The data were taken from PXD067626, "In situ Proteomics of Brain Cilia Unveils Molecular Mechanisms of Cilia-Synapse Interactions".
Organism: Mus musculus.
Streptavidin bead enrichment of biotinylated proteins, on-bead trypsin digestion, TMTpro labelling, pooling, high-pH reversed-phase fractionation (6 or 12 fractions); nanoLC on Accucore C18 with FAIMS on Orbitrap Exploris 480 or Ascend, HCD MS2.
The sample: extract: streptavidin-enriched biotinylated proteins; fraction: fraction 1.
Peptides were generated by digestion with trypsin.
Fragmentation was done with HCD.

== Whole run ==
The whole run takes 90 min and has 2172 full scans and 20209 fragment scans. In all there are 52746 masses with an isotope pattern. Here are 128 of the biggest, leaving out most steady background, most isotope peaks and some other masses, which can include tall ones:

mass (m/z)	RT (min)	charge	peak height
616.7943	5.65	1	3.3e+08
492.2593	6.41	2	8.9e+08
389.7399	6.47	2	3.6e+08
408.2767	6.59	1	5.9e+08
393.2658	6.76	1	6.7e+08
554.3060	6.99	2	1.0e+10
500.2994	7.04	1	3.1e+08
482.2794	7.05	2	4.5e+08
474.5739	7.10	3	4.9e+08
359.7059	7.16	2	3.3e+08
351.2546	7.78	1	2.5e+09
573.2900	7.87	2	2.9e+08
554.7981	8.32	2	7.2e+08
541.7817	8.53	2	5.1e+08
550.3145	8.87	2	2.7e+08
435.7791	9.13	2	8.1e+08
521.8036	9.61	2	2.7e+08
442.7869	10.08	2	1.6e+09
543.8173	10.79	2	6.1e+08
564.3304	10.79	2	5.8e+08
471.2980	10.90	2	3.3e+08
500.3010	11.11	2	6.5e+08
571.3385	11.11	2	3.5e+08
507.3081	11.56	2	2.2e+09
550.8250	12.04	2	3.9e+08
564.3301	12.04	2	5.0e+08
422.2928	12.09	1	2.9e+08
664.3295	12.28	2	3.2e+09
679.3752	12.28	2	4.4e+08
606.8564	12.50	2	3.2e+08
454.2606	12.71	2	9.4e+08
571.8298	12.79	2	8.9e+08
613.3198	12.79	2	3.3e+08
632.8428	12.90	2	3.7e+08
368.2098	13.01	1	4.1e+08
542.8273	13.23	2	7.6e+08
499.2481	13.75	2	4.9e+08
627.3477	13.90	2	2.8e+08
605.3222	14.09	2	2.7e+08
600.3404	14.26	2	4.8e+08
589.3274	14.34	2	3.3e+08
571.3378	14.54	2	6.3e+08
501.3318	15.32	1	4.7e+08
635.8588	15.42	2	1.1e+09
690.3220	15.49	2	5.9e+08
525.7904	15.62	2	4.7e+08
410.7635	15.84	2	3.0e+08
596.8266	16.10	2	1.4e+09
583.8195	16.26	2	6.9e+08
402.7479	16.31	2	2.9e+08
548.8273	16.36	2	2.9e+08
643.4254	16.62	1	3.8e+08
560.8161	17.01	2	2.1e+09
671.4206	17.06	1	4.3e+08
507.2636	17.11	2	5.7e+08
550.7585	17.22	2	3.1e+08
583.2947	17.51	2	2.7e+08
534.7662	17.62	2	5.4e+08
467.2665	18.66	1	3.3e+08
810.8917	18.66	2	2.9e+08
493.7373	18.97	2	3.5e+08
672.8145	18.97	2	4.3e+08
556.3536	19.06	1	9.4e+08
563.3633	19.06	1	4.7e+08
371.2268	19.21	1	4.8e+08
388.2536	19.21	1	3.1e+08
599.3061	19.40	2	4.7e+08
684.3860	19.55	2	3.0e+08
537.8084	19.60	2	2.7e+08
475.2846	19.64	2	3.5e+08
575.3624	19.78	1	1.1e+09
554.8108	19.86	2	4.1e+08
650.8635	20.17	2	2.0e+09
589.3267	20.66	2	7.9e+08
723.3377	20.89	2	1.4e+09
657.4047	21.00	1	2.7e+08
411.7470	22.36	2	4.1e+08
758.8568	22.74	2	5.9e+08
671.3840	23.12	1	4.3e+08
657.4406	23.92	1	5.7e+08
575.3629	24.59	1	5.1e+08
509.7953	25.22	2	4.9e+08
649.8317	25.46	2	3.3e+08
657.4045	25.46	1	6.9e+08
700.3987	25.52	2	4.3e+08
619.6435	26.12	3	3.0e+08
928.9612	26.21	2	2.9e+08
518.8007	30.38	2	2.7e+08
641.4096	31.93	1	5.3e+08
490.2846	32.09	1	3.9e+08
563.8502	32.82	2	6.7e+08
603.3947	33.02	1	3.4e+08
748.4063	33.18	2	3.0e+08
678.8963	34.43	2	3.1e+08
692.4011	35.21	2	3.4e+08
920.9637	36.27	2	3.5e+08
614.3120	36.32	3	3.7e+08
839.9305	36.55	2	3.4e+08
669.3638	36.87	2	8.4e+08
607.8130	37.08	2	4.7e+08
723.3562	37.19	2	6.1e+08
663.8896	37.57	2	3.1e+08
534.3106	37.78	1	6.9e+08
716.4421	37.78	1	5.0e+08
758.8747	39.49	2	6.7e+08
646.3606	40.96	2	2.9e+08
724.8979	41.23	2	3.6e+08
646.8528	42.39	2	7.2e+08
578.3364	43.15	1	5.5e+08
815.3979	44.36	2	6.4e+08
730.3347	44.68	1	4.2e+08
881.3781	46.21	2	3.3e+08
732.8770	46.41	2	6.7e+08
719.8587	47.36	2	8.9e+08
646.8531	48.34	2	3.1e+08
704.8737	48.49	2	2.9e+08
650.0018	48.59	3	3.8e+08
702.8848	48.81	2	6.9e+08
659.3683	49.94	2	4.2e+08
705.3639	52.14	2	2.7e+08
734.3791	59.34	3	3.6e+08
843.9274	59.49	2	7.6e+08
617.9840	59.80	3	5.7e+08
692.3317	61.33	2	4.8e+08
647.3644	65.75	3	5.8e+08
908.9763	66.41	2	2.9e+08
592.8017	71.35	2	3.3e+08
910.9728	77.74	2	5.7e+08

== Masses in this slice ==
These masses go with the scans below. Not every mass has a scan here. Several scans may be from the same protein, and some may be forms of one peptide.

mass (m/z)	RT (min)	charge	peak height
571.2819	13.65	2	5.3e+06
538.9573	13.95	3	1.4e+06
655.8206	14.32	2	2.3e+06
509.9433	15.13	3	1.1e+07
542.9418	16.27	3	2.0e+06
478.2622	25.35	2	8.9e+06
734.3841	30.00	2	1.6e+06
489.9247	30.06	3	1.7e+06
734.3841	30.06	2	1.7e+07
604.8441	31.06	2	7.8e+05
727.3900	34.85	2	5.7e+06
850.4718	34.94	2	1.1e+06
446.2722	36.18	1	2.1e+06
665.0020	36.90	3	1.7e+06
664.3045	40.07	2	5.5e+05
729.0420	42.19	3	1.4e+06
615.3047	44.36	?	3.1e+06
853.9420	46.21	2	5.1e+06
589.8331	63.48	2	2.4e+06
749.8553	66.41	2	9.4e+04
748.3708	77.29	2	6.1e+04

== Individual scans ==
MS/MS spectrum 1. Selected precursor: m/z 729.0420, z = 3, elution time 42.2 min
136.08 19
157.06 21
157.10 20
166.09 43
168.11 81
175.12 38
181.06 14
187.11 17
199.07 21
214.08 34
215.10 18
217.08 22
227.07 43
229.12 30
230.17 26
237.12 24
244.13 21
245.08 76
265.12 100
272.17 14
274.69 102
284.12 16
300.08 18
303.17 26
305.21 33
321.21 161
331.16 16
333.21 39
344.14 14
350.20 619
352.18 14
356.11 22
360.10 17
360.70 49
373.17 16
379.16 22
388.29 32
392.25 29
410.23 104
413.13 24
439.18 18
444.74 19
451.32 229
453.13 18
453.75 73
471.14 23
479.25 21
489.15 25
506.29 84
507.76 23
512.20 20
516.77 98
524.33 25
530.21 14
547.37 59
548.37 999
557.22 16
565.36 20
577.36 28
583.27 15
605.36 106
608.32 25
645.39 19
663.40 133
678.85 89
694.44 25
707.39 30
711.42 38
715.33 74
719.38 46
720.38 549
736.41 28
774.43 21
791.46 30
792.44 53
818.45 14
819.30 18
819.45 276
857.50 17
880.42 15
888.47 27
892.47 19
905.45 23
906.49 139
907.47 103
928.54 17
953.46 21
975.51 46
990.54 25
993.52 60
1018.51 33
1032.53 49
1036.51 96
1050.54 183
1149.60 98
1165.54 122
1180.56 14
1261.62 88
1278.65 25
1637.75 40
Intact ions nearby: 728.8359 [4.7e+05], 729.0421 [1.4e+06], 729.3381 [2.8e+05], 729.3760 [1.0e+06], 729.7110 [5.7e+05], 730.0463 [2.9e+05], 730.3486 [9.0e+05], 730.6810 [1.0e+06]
Shortlist:
* (+304.21)-SNVDVSSGVEDEDPK(+304.21) - almost certain
From: Membrane-associated phosphatidylinositol transfer protein 3 (Pitpnm3, Q3UHE1)
Peak annotations: {"157.10": "internal GV", "187.11": "internal VS", "215.10": "internal VD", "217.08": "internal ED-CO", "227.07": "internal ED-H2O", "229.12": "internal VE", "244.13": "internal SGV", "245.08": "internal ED", "274.69": "y2^2+", "305.21": "whole tag", "331.16": "internal VSSG", "344.14": "internal VED", "360.10": "internal DED", "373.17": "internal SGVE", "392.25": "b1", "451.32": "y1", "489.15": "internal EDED", "506.29": "b2", "548.37": "y2", "577.36": "a3", "605.36": "b3", "645.39": "y3-H2O", "663.40": "y3", "720.38": "b4", "774.43": "y4-H2O", "791.46": "a5", "792.44": "y4", "819.45": "b5", "888.47": "b6-H2O", "906.49": "b6", "907.47": "y5", "975.51": "b7-H2O", "993.52": "b7", "1032.53": "b8-H2O", "1036.51": "y6", "1050.54": "b8", "1149.60": "b9", "1261.62": "b10-NH3", "1278.65": "b10", "1637.75": "b13"}

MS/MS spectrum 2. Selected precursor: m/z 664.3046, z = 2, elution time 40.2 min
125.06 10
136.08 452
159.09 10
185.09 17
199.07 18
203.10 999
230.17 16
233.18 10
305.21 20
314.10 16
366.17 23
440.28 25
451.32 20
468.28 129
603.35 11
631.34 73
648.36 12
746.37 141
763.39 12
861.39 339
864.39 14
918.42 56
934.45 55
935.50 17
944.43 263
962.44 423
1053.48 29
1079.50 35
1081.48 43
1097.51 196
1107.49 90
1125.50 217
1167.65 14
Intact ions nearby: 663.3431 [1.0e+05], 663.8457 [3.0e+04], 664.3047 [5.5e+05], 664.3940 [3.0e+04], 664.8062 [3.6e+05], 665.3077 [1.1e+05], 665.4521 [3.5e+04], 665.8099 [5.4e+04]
Shortlist:
* (+304.21)-YYDDTYPS - almost certain
From: Coatomer subunit zeta-1 (Copz1, P61924)
Peak annotations: {"136.08": "immonium Y", "185.09": "y2-H2O", "203.10": "y2", "305.21": "whole tag", "366.17": "y3", "440.28": "a1", "468.28": "b1", "603.35": "a2", "631.34": "b2", "746.37": "b3", "861.39": "b4", "934.45": "a5", "944.43": "b5-H2O", "962.44": "b5", "1097.51": "a6", "1107.49": "b6-H2O", "1125.50": "b6"}

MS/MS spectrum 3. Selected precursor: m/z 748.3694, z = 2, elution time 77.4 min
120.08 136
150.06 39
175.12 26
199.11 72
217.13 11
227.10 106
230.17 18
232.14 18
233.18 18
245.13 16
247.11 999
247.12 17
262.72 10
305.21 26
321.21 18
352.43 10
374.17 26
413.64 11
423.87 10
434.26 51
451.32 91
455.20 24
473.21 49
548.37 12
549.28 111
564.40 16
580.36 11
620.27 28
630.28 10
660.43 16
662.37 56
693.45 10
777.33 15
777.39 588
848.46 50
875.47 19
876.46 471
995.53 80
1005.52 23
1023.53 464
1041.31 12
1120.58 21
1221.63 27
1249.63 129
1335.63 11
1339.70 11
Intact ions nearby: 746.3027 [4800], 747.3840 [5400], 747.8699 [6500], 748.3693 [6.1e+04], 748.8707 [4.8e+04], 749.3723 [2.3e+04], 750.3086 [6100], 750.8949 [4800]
Shortlist:
* (+304.21)-EDLDVFPEPM - almost certain
From: Up-regulator of cell proliferation (Urgcp, Q5NCI0)
Peak annotations: {"120.08": "immonium F", "150.06": "y1", "199.11": "internal PE-CO", "217.13": "internal FP-CO", "227.10": "internal PE", "245.13": "internal FP", "247.11": "y2", "305.21": "whole tag", "374.17": "internal FPE", "434.26": "b1", "455.20": "y4-H2O", "473.21": "y4", "549.28": "b2", "620.27": "y5", "662.37": "b3", "777.39": "b4", "848.46": "a5", "876.46": "b5", "995.53": "a6", "1005.52": "b6-H2O", "1023.53": "b6", "1120.58": "b7", "1221.63": "a8", "1249.63": "b8"}

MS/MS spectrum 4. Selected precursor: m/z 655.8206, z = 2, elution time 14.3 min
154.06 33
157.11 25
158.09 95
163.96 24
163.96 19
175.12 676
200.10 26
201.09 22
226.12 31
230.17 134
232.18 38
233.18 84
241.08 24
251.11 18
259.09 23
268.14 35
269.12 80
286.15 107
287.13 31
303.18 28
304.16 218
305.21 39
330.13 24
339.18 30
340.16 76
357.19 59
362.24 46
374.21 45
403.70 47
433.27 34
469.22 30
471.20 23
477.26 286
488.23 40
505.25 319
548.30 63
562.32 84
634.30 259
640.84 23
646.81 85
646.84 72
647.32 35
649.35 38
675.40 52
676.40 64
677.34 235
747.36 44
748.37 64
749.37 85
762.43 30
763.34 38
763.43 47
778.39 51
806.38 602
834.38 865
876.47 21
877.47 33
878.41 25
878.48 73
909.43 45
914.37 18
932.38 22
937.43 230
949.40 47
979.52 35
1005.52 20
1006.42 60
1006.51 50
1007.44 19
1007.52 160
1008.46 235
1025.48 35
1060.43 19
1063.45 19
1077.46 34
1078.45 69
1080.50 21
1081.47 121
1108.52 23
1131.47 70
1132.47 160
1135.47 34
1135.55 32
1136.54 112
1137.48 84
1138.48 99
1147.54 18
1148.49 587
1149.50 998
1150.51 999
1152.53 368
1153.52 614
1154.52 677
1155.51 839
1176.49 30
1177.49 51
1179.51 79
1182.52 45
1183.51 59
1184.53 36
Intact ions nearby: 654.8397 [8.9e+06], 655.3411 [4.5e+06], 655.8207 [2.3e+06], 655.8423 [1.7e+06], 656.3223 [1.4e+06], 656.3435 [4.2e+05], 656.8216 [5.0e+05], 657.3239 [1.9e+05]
Shortlist:
* (+304.21)-GDAEEMAQR - almost certain
From: Band 4.1-like protein 2 (Epb41l2, O70318)
Peak annotations: {"157.11": "y1-H2O", "158.09": "y1-NH3", "175.12": "y1", "286.15": "y2-NH3", "303.18": "y2", "305.21": "whole tag", "330.13": "internal AEE", "357.19": "y3-NH3", "362.24": "b1", "374.21": "y3", "477.26": "b2", "488.23": "y4-NH3", "505.25": "y4", "548.30": "b3", "634.30": "y5", "646.81": "parent-H2O^2+", "649.35": "a4", "677.34": "b4", "763.34": "y6", "778.39": "a5", "806.38": "b5", "834.38": "y7", "909.43": "a6", "932.38": "y8-NH3", "937.43": "b6", "949.40": "y8", "1008.46": "b7"}

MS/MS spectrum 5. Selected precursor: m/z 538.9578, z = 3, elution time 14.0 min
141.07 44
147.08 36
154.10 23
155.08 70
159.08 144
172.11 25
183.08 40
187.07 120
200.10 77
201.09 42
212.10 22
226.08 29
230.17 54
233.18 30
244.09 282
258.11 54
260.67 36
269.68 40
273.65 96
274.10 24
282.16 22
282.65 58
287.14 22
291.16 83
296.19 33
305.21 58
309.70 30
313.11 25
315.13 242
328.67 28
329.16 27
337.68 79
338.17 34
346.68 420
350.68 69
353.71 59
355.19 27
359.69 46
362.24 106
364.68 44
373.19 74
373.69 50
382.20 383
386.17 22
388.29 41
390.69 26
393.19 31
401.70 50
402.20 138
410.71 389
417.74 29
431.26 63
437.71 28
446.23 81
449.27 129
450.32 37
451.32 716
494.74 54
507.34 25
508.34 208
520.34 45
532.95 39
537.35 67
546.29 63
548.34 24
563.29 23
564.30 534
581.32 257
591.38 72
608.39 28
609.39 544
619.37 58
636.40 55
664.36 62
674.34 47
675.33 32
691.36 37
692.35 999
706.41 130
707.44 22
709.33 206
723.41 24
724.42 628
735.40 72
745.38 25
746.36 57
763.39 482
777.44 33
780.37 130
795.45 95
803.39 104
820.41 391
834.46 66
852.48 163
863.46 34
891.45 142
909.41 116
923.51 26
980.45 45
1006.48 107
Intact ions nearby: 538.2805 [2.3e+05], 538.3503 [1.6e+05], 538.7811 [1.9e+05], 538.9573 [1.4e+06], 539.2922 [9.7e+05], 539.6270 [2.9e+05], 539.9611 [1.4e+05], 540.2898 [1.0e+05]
Shortlist:
* (+304.21)-GSDQAGADASK(+304.21) - almost certain
From: Band 4.1-like protein 2 (Epb41l2, O70318)
Peak annotations: {"141.07": "internal AS-H2O", "159.08": "internal AS", "172.11": "internal QA-CO", "187.07": "internal AD", "200.10": "internal QA", "244.09": "internal DQ", "258.11": "internal ADA", "260.67": "y2-H2O^2+", "269.68": "y2^2+", "274.10": "internal DAS", "296.19": "y3-H2O^2+", "305.21": "whole tag", "315.13": "internal DQA", "353.71": "y4-H2O^2+", "362.24": "b1", "417.74": "y6-H2O^2+", "431.26": "b2-H2O", "449.27": "b2", "451.32": "y1", "520.34": "y2-H2O", "532.95": "parent-H2O^3+", "546.29": "b3-H2O", "564.30": "b3", "591.38": "y3-H2O", "609.39": "y3", "664.36": "a4", "674.34": "b4-H2O", "675.33": "b4-NH3", "692.35": "b4", "706.41": "y4-H2O", "724.42": "y4", "735.40": "a5", "745.38": "b5-H2O", "746.36": "b5-NH3", "763.39": "b5", "777.44": "y5-H2O", "795.45": "y5", "803.39": "b6-NH3", "820.41": "b6", "834.46": "y6-H2O", "852.48": "y6", "863.46": "a7", "891.45": "b7", "923.51": "y7", "1006.48": "b8"}

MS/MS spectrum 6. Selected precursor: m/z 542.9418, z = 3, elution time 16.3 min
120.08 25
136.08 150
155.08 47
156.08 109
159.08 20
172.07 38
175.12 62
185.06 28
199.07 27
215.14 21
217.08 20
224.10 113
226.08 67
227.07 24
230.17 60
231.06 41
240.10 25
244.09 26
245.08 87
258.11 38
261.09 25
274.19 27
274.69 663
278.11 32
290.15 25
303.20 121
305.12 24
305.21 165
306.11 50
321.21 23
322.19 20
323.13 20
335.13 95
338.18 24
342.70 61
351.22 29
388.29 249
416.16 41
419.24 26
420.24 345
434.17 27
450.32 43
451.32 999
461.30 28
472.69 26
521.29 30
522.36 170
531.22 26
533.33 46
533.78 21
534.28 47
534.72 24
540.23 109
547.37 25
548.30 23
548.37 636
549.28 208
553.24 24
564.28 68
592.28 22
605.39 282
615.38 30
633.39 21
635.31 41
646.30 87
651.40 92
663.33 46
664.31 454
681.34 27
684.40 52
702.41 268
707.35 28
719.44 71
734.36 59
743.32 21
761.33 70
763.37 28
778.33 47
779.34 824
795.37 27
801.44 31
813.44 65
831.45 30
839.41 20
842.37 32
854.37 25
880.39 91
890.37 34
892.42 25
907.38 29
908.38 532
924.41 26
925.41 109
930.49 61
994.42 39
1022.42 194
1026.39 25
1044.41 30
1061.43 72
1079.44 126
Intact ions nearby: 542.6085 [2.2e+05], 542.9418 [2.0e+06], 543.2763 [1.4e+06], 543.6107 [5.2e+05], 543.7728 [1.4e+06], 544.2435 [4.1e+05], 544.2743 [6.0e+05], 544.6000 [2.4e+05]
Shortlist:
* (+304.21)-DEDDENGPK(+304.21) - almost certain
From: Sodium channel protein type 2 subunit alpha (Scn2a, B1AWN6)
Peak annotations: {"155.08": "internal GP", "172.07": "internal NG", "217.08": "internal ED-CO", "226.08": "internal EN-H2O", "227.07": "internal ED-H2O", "231.06": "internal DD", "244.09": "internal EN", "245.08": "internal ED", "274.69": "y2^2+", "303.20": "y3^2+", "305.21": "whole tag", "420.24": "b1", "451.32": "y1", "521.29": "a2", "548.37": "y2", "549.28": "b2", "605.39": "y3", "646.30": "b3-H2O", "664.31": "b3", "702.41": "y4-NH3", "719.44": "y4", "761.33": "b4-H2O", "779.34": "b4", "831.45": "y5-NH3", "880.39": "a5", "890.37": "b5-H2O", "908.38": "b5", "994.42": "a6", "1022.42": "b6", "1061.43": "b7-H2O", "1079.44": "b7"}

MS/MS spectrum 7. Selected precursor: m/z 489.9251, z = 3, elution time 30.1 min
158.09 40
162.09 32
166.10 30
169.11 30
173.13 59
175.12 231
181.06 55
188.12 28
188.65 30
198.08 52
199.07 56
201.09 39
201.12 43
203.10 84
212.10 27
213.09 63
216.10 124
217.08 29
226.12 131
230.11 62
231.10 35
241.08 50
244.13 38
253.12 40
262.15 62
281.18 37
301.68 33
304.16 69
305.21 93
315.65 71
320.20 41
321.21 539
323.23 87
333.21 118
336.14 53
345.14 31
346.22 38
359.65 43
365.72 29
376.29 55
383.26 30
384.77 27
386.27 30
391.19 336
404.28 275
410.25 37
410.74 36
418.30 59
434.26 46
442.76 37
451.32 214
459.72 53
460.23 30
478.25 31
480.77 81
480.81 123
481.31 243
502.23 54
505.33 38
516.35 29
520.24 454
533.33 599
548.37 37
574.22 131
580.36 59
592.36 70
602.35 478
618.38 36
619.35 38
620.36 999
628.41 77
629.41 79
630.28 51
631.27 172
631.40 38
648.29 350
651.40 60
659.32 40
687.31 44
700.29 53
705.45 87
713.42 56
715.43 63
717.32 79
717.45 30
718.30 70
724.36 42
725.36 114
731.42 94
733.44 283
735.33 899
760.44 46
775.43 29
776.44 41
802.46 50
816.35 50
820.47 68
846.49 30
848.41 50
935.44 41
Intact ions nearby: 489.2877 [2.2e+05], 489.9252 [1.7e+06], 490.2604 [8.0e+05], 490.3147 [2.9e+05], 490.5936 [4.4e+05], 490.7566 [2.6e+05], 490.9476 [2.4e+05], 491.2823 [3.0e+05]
Shortlist:
* (+304.21)-VESLSQESER - almost certain
From: Charged multivesicular body protein 7 (Chmp7, Q8R1T1)
Peak annotations: {"158.09": "y1-NH3", "173.13": "internal SL-CO", "175.12": "y1", "199.07": "internal ES-H2O", "201.12": "internal SL", "216.10": "internal SQ", "217.08": "internal ES", "304.16": "y2", "305.21": "whole tag", "315.65": "y5-H2O^2+", "345.14": "internal SQE", "359.65": "y6-NH3^2+", "376.29": "a1", "391.19": "y3", "404.28": "b1", "502.23": "y4-H2O", "505.33": "a2", "520.24": "y4", "533.33": "b2", "592.36": "a3", "602.35": "b3-H2O", "620.36": "b3", "630.28": "y5-H2O", "631.27": "y5-NH3", "648.29": "y5", "705.45": "a4", "715.43": "b4-H2O", "717.32": "y6-H2O", "718.30": "y6-NH3", "733.44": "b4", "735.33": "y6", "802.46": "b5-H2O", "820.47": "b5", "848.41": "y7", "935.44": "y8"}

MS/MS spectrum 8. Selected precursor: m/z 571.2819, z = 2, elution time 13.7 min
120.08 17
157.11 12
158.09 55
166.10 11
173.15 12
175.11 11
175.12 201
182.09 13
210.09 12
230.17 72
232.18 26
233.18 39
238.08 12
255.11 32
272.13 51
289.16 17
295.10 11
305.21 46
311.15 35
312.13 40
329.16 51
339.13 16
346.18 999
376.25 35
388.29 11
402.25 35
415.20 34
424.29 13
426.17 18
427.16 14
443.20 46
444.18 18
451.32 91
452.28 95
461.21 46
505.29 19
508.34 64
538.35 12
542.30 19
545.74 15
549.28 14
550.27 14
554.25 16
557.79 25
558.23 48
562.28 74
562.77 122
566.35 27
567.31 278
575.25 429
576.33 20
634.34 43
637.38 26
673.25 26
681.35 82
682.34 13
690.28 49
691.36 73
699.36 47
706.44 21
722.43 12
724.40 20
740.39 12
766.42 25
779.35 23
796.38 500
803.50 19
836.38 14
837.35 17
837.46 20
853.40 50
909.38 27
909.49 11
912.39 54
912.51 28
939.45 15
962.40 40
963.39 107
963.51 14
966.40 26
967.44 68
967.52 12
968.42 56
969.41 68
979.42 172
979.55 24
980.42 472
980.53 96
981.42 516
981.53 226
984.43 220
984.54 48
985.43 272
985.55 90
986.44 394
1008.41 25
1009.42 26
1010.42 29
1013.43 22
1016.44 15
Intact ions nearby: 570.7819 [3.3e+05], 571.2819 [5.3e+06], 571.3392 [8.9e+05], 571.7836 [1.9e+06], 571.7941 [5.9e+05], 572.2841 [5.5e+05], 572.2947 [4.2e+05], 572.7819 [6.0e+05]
Shortlist:
* (+304.21)-FDNN(+0.98)GNR - almost certain
From: Protein kinase C beta type (Prkcb, P68404)
Peak annotations: {"120.08": "immonium F", "157.11": "y1-H2O", "158.09": "y1-NH3", "175.12": "y1", "272.13": "y2-NH3", "289.16": "y2", "305.21": "whole tag", "329.16": "y3-NH3", "346.18": "y3", "424.29": "a1", "443.20": "y4-H2O", "444.18": "y4-NH3", "452.28": "b1", "461.21": "y4", "558.23": "y5-NH3", "562.28": "parent-H2O^2+", "562.77": "parent-NH3^2+", "567.31": "b2", "575.25": "y5", "673.25": "y6-NH3", "681.35": "b3", "690.28": "y6", "779.35": "b4-NH3", "796.38": "b4", "836.38": "b5-NH3", "853.40": "b5", "939.45": "a6", "967.44": "b6"}

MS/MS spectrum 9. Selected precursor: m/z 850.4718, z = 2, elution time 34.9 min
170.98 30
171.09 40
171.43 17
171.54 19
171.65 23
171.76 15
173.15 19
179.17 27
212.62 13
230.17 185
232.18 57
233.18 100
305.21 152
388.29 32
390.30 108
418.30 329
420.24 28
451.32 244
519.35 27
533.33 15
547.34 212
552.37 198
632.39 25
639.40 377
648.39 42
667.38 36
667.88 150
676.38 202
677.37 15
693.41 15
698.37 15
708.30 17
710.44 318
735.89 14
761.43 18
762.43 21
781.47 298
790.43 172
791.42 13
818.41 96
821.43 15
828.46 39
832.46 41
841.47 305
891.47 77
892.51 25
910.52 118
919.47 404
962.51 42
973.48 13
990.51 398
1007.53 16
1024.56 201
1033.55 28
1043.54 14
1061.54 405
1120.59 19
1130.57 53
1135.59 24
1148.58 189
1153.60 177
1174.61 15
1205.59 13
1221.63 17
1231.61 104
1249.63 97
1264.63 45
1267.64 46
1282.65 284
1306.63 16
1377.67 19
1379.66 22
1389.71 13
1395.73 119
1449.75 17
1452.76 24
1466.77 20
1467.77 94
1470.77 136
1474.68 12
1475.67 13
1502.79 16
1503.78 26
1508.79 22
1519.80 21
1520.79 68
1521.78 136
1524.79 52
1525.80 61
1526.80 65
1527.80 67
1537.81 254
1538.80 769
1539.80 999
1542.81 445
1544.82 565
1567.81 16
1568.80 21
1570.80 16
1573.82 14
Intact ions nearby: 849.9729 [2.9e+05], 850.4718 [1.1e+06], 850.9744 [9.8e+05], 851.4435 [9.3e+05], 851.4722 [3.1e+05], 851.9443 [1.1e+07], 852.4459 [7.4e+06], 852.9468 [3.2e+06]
Shortlist:
* (+304.21)-LEENEAASTK(+304.21) - almost certain
From: SUMO-activating enzyme subunit 2 (Uba2, Q9Z1F9)
Peak annotations: {"305.21": "whole tag", "390.30": "a1", "418.30": "b1", "451.32": "y1", "519.35": "a2", "547.34": "b2", "552.37": "y2", "639.40": "y3", "648.39": "a3", "676.38": "b3", "693.41": "y4-NH3", "710.44": "y4", "762.43": "a4", "781.47": "y5", "790.43": "b4", "841.47": "parent-H2O^2+", "891.47": "a5", "892.51": "y6-H2O", "910.52": "y6", "919.47": "b5", "962.51": "a6", "973.48": "b6-NH3", "990.51": "b6", "1007.53": "y7-NH3", "1024.56": "y7", "1033.55": "a7", "1043.54": "b7-H2O", "1061.54": "b7", "1120.59": "a8", "1130.57": "b8-H2O", "1135.59": "y8-H2O", "1148.58": "b8", "1153.60": "y8", "1221.63": "a9", "1231.61": "b9-H2O", "1249.63": "b9", "1264.63": "y9-H2O", "1282.65": "y9"}

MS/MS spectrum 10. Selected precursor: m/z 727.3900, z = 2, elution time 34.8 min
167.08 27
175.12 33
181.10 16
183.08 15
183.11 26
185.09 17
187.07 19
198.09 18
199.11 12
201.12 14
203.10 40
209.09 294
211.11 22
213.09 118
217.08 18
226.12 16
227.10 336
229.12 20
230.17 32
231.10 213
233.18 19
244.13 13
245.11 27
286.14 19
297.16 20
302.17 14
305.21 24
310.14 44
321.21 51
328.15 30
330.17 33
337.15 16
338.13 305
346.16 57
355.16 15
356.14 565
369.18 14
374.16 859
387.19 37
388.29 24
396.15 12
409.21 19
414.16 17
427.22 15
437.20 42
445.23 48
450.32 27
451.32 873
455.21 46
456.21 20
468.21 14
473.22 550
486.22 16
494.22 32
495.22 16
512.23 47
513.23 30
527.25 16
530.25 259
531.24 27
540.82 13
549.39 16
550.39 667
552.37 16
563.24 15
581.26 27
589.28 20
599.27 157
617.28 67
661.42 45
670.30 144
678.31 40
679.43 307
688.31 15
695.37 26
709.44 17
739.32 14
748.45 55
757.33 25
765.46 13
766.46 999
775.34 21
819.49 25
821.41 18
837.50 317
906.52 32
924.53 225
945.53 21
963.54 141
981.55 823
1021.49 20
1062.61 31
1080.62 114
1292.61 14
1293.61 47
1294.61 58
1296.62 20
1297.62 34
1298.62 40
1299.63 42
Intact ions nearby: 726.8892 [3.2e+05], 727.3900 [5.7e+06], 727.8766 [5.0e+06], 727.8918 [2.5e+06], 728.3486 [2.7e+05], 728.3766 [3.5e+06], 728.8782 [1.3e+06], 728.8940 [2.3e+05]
Shortlist:
* (+42.01)-TTEVGSASEVK(+304.21) - almost certain
From: Band 4.1-like protein 2 (Epb41l2, O70318)
Peak annotations: {"201.12": "internal EV-CO", "203.10": "internal TE-CO", "211.11": "internal EV-H2O", "213.09": "internal TE-H2O", "217.08": "internal SE", "226.12": "internal VGS-H2O", "227.10": "b2-H2O", "229.12": "internal EV", "231.10": "internal TE", "244.13": "internal VGS", "245.11": "b2", "286.14": "internal EVG", "305.21": "whole tag", "330.17": "internal TEV", "346.16": "a3", "356.14": "b3-H2O", "374.16": "b3", "387.19": "internal TEVG", "445.23": "a4", "451.32": "y1", "455.21": "b4-H2O", "473.22": "b4", "512.23": "b5-H2O", "530.25": "b5", "540.82": "y8^2+", "550.39": "y2", "589.28": "a6", "599.27": "b6-H2O", "617.28": "b6", "661.42": "y3-H2O", "670.30": "b7-H2O", "679.43": "y3", "688.31": "b7", "748.45": "y4-H2O", "757.33": "b8-H2O", "766.46": "y4", "775.34": "b8", "819.49": "y5-H2O", "837.50": "y5", "906.52": "y6-H2O", "924.53": "y6", "963.54": "y7-H2O", "981.55": "y7", "1062.61": "y8-H2O", "1080.62": "y8"}

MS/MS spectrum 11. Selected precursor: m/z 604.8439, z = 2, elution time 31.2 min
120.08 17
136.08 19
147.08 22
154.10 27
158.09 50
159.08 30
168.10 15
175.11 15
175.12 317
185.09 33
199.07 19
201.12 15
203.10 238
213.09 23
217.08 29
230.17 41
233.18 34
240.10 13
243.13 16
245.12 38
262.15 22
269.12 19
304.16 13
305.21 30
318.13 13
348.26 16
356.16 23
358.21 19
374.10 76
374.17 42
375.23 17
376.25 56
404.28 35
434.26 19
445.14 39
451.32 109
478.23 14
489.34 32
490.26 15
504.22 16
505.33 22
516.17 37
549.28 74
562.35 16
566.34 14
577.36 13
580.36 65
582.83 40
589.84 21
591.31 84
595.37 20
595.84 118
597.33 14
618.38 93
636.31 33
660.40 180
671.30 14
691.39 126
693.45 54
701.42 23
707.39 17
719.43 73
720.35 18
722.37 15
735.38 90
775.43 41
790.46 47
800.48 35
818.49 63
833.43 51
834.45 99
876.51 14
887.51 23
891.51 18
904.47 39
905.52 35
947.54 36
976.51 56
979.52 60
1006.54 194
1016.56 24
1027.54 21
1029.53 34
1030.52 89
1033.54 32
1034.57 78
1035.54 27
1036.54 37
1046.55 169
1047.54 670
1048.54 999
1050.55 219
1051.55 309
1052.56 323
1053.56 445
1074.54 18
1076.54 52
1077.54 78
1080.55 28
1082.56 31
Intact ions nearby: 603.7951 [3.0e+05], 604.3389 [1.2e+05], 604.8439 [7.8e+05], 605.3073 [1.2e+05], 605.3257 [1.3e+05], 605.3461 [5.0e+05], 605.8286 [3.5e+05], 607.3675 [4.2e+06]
Shortlist:
* (+304.21)-EDSVVLSR - almost certain
From: Up-regulator of cell proliferation (Urgcp, Q5NCI0)
Peak annotations: {"158.09": "y1-NH3", "175.12": "y1", "245.12": "y2-NH3", "262.15": "y2", "305.21": "whole tag", "358.21": "y3-NH3", "375.23": "y3", "434.26": "b1", "549.28": "b2", "595.84": "parent-H2O^2+", "636.31": "b3", "660.40": "y6", "707.39": "a4", "735.38": "b4", "775.43": "y7", "834.45": "b5", "947.54": "b6", "1016.56": "b7-H2O", "1034.57": "b7"}

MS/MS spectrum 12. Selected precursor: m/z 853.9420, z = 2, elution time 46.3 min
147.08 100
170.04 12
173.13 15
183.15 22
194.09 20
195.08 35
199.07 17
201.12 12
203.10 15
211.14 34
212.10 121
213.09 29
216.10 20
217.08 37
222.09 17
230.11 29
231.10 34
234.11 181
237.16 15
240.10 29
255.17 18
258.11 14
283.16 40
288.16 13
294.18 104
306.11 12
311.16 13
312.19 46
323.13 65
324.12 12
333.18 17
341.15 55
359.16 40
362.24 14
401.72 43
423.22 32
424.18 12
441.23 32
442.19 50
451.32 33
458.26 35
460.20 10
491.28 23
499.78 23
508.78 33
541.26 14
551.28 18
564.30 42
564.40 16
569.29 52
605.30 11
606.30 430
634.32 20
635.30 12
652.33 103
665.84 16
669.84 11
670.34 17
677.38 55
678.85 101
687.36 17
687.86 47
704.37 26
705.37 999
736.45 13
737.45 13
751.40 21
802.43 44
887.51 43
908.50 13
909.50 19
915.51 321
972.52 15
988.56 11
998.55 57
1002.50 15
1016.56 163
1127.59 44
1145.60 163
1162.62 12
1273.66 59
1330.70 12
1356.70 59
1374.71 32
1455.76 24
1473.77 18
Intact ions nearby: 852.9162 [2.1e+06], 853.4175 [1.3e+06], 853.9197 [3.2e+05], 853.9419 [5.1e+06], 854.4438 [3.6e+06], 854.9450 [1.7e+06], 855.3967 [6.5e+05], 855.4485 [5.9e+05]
Shortlist:
* (+304.21)-GEDVPLTEQTVSQ - almost certain
From: Coatomer subunit zeta-1 (Copz1, P61924)
Peak annotations: {"147.08": "y1", "173.13": "internal TV-CO", "183.15": "internal PL-CO", "201.12": "internal TV", "203.10": "internal TE-CO", "211.14": "internal PL", "212.10": "internal QT-H2O", "213.09": "internal TE-H2O", "216.10": "y2-H2O", "217.08": "y2-NH3", "230.11": "internal QT", "231.10": "internal TE", "234.11": "y2", "240.10": "internal EQ-H2O", "258.11": "internal EQ", "288.16": "internal TVS", "294.18": "internal PLT-H2O", "312.19": "internal PLT", "333.18": "y3", "341.15": "internal TEQ-H2O", "359.16": "internal TEQ", "362.24": "b1", "441.23": "internal PLTE", "460.20": "internal TEQT", "491.28": "b2", "569.29": "internal PLTEQ", "606.30": "b3", "670.34": "internal PLTEQT", "677.38": "a4", "687.36": "b4-H2O", "705.37": "b4", "802.43": "b5", "887.51": "a6", "915.51": "b6", "988.56": "a7", "998.55": "b7-H2O", "1002.50": "y9", "1016.56": "b7", "1127.59": "b8-H2O", "1145.60": "b8", "1273.66": "b9", "1356.70": "b10-H2O", "1374.71": "b10", "1455.76": "b11-H2O", "1473.77": "b11"}

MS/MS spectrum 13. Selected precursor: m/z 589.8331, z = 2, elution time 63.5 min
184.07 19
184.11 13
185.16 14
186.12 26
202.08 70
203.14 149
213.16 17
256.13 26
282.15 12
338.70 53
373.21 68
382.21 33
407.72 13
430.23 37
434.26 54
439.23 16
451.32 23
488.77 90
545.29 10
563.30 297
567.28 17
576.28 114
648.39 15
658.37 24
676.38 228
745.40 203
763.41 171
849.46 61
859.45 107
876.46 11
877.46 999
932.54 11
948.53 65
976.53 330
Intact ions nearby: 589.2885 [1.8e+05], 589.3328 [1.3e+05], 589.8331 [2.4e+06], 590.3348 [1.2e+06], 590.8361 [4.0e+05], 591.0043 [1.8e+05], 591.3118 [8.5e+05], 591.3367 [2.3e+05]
Shortlist:
* (+304.21)-EELSNVLA - almost certain
From: Large ribosomal subunit protein eL36 (Rpl36, P47964)
Peak annotations: {"184.07": "internal SN-H2O", "185.16": "internal VL-CO", "202.08": "internal SN", "203.14": "y2", "213.16": "internal VL", "434.26": "b1", "545.29": "b2-H2O", "563.30": "b2", "648.39": "a3", "658.37": "b3-H2O", "676.38": "b3", "745.40": "y7", "763.41": "b4", "849.46": "a5", "859.45": "b5-H2O", "877.46": "b5", "948.53": "a6", "976.53": "b6"}

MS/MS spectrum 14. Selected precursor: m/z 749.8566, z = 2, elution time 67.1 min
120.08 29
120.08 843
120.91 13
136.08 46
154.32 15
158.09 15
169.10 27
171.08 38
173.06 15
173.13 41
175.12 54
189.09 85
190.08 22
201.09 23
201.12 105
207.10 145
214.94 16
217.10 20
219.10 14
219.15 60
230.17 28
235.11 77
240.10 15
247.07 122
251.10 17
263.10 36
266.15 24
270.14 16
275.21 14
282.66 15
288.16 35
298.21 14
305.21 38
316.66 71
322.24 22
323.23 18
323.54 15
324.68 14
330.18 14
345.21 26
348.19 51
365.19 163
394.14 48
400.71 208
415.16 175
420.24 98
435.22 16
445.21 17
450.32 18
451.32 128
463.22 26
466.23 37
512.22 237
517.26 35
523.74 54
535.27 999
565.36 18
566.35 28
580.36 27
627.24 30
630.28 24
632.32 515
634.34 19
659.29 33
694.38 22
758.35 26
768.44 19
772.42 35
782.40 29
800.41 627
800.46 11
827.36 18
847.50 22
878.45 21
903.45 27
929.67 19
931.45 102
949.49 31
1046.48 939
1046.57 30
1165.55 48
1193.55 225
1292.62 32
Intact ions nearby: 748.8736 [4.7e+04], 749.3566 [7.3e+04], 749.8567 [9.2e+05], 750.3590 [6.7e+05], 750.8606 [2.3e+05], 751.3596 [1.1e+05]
Shortlist:
* (+304.21)-DDPPAMDFVTS - almost certain
From: SUMO-activating enzyme subunit 2 (Uba2, Q9Z1F9)
Peak annotations: {"120.08": "immonium F", "169.10": "internal PA", "173.13": "internal VT-CO", "189.09": "y2-H2O", "201.12": "internal VT", "207.10": "y2", "235.11": "internal DF-CO", "247.07": "internal MD", "263.10": "internal DF", "266.15": "internal PPA", "288.16": "y3-H2O", "305.21": "whole tag", "330.18": "internal FVT-H2O", "348.19": "internal FVT", "394.14": "internal MDF", "415.16": "internal PAMD", "420.24": "b1", "435.22": "y4-H2O", "463.22": "internal DFVT", "512.22": "internal PPAMD", "517.26": "b2-H2O", "535.27": "b2", "632.32": "b3", "659.29": "internal PPAMDF", "772.42": "a5", "782.40": "b5-H2O", "800.41": "b5", "903.45": "a6", "931.45": "b6", "1046.48": "b7", "1165.55": "a8", "1193.55": "b8", "1292.62": "b9"}

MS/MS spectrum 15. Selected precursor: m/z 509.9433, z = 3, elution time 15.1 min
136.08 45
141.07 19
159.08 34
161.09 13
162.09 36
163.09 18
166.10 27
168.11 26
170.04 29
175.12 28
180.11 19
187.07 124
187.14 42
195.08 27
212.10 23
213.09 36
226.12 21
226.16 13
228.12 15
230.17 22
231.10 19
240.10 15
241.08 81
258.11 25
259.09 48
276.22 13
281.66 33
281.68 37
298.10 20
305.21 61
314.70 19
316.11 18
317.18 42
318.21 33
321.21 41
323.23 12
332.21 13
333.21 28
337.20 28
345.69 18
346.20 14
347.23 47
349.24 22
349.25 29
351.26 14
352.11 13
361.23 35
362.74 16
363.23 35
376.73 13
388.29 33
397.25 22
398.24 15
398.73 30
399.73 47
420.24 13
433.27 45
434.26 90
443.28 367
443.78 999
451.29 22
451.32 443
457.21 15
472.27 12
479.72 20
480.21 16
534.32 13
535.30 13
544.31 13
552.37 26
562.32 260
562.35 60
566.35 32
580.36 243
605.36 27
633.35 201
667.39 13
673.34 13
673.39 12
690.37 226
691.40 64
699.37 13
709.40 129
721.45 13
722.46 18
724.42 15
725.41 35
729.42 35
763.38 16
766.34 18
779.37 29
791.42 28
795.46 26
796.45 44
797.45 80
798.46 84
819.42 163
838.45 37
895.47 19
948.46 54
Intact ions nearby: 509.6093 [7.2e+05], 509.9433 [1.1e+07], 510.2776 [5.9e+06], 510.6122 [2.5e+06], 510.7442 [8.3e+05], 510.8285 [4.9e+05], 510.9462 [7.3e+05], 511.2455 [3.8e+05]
Shortlist:
* (+304.21)-EQAGEEEK(+304.21) - almost certain
From: Sodium channel protein type 2 subunit alpha (Scn2a, B1AWN6)
Peak annotations: {"226.16": "y1^2+", "240.10": "internal AGE-H2O", "258.11": "internal AGE", "281.68": "y2-H2O^2+", "298.10": "internal GEE-H2O", "305.21": "whole tag", "316.11": "internal GEE", "346.20": "y3-H2O^2+", "434.26": "b1", "451.32": "y1", "534.32": "a2", "544.31": "b2-H2O", "562.32": "b2", "562.35": "y2-H2O", "580.36": "y2", "605.36": "a3", "633.35": "b3", "673.34": "b4-NH3", "690.37": "b4", "691.40": "y3-H2O", "709.40": "y3", "791.42": "a5", "819.42": "b5", "838.45": "y4", "895.47": "y5", "948.46": "b6"}

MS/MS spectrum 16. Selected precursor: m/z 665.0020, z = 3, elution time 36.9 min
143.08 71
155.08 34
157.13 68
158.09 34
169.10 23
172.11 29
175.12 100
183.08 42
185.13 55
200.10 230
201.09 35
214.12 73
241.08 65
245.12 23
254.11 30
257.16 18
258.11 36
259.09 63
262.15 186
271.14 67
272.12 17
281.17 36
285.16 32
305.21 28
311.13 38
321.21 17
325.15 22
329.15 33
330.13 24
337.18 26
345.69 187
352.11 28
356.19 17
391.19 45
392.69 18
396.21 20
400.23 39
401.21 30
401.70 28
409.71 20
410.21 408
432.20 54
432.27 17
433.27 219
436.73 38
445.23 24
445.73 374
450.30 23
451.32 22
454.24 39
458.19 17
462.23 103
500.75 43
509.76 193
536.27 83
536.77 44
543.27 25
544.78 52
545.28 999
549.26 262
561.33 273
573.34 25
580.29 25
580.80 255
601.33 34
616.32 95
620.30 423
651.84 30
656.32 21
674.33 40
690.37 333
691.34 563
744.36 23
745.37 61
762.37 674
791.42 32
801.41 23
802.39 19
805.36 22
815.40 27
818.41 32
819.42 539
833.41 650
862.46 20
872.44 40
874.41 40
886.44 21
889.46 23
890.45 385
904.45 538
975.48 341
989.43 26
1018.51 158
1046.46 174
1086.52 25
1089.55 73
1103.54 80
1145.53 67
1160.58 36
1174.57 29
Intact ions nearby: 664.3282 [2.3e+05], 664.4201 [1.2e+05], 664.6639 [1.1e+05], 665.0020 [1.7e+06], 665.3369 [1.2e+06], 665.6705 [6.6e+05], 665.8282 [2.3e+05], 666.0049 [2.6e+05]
Shortlist:
* (+304.21)-QQEEAQAAAAAASAESR - almost certain
From: Sodium channel protein type 2 subunit alpha (Scn2a, B1AWN6)
Peak annotations: {"143.08": "internal AA", "158.09": "y1-NH3", "172.11": "internal AQ-CO", "175.12": "y1", "183.08": "internal EA-H2O", "200.10": "internal AQ", "201.09": "internal EA", "214.12": "internal AAA", "241.08": "internal EE-H2O", "245.12": "y2-NH3", "258.11": "internal QE", "259.09": "internal EE", "262.15": "y2", "271.14": "internal AQA", "285.16": "internal AAAA", "305.21": "whole tag", "311.13": "internal EAQ-H2O", "329.15": "internal EAQ", "330.13": "internal EEA", "391.19": "y3", "433.27": "b1", "458.19": "internal QEEA", "462.23": "y4", "543.27": "y12-H2O^2+", "549.26": "y5", "561.33": "b2", "620.30": "y6", "690.37": "b3", "691.34": "y7", "744.36": "y8-H2O", "762.37": "y8", "791.42": "a4", "801.41": "b4-H2O", "802.39": "b4-NH3", "815.40": "y9-H2O", "819.42": "b4", "833.41": "y9", "862.46": "a5", "872.44": "b5-H2O", "886.44": "y10-H2O", "890.45": "b5", "904.45": "y10", "975.48": "y11", "1018.51": "b6", "1086.52": "y12-NH3", "1089.55": "b7", "1103.54": "y12", "1160.58": "b8", "1174.57": "y13"}

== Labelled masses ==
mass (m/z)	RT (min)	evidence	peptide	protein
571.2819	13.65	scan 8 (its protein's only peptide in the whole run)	(+304.21)-FDNN(+0.98)GNR	Prkcb (rests on one peptide)
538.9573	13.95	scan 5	(+304.21)-GSDQAGADASK(+304.21)	Epb41l2
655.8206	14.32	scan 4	(+304.21)-GDAEEMAQR	Epb41l2
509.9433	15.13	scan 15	(+304.21)-EQAGEEEK(+304.21)	Scn2a
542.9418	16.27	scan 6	(+304.21)-DEDDENGPK(+304.21)	Scn2a
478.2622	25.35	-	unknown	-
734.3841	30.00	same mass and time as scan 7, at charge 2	(+304.21)-VESLSQESER	Chmp7
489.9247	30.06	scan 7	(+304.21)-VESLSQESER	Chmp7
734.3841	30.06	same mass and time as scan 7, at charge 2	(+304.21)-VESLSQESER	Chmp7
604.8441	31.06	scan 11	(+304.21)-EDSVVLSR	Urgcp
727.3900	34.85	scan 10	(+42.01)-TTEVGSASEVK(+304.21)	Epb41l2
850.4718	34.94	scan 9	(+304.21)-LEENEAASTK(+304.21)	Uba2
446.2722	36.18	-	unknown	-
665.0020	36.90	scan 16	(+304.21)-QQEEAQAAAAAASAESR	Scn2a
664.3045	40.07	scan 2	(+304.21)-YYDDTYPS	Copz1
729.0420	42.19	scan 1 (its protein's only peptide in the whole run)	(+304.21)-SNVDVSSGVEDEDPK(+304.21)	Pitpnm3 (rests on one peptide)
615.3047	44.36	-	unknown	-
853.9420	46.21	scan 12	(+304.21)-GEDVPLTEQTVSQ	Copz1
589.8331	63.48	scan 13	(+304.21)-EELSNVLA	Rpl36
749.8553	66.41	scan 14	(+304.21)-DDPPAMDFVTS	Uba2
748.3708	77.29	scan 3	(+304.21)-EDLDVFPEPM	Urgcp

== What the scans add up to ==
- Scans 2 and 12: 2 peptides of Coatomer subunit zeta-1 (Copz1, P61924). These scans cover residues 30-37 and 150-162 of its 177 residues.
- Scans 3 and 11: 2 peptides of Up-regulator of cell proliferation (Urgcp, Q5NCI0). These scans cover residues 252-259 and 323-332 of its 926 residues.
- Scans 4, 5 and 10: 3 peptides of Band 4.1-like protein 2 (Epb41l2, O70318). These scans cover residues 2-12, 14-24 and 126-134 of its 988 residues.
- Scans 6, 15 and 16: 3 peptides of Sodium channel protein type 2 subunit alpha (Scn2a, B1AWN6). These scans cover residues 43-51, 456-472 and 512-519 of its 2006 residues.
- Scans 9 and 14: 2 peptides of SUMO-activating enzyme subunit 2 (Uba2, Q9Z1F9). These scans cover residues 345-355 and 612-621 of its 638 residues.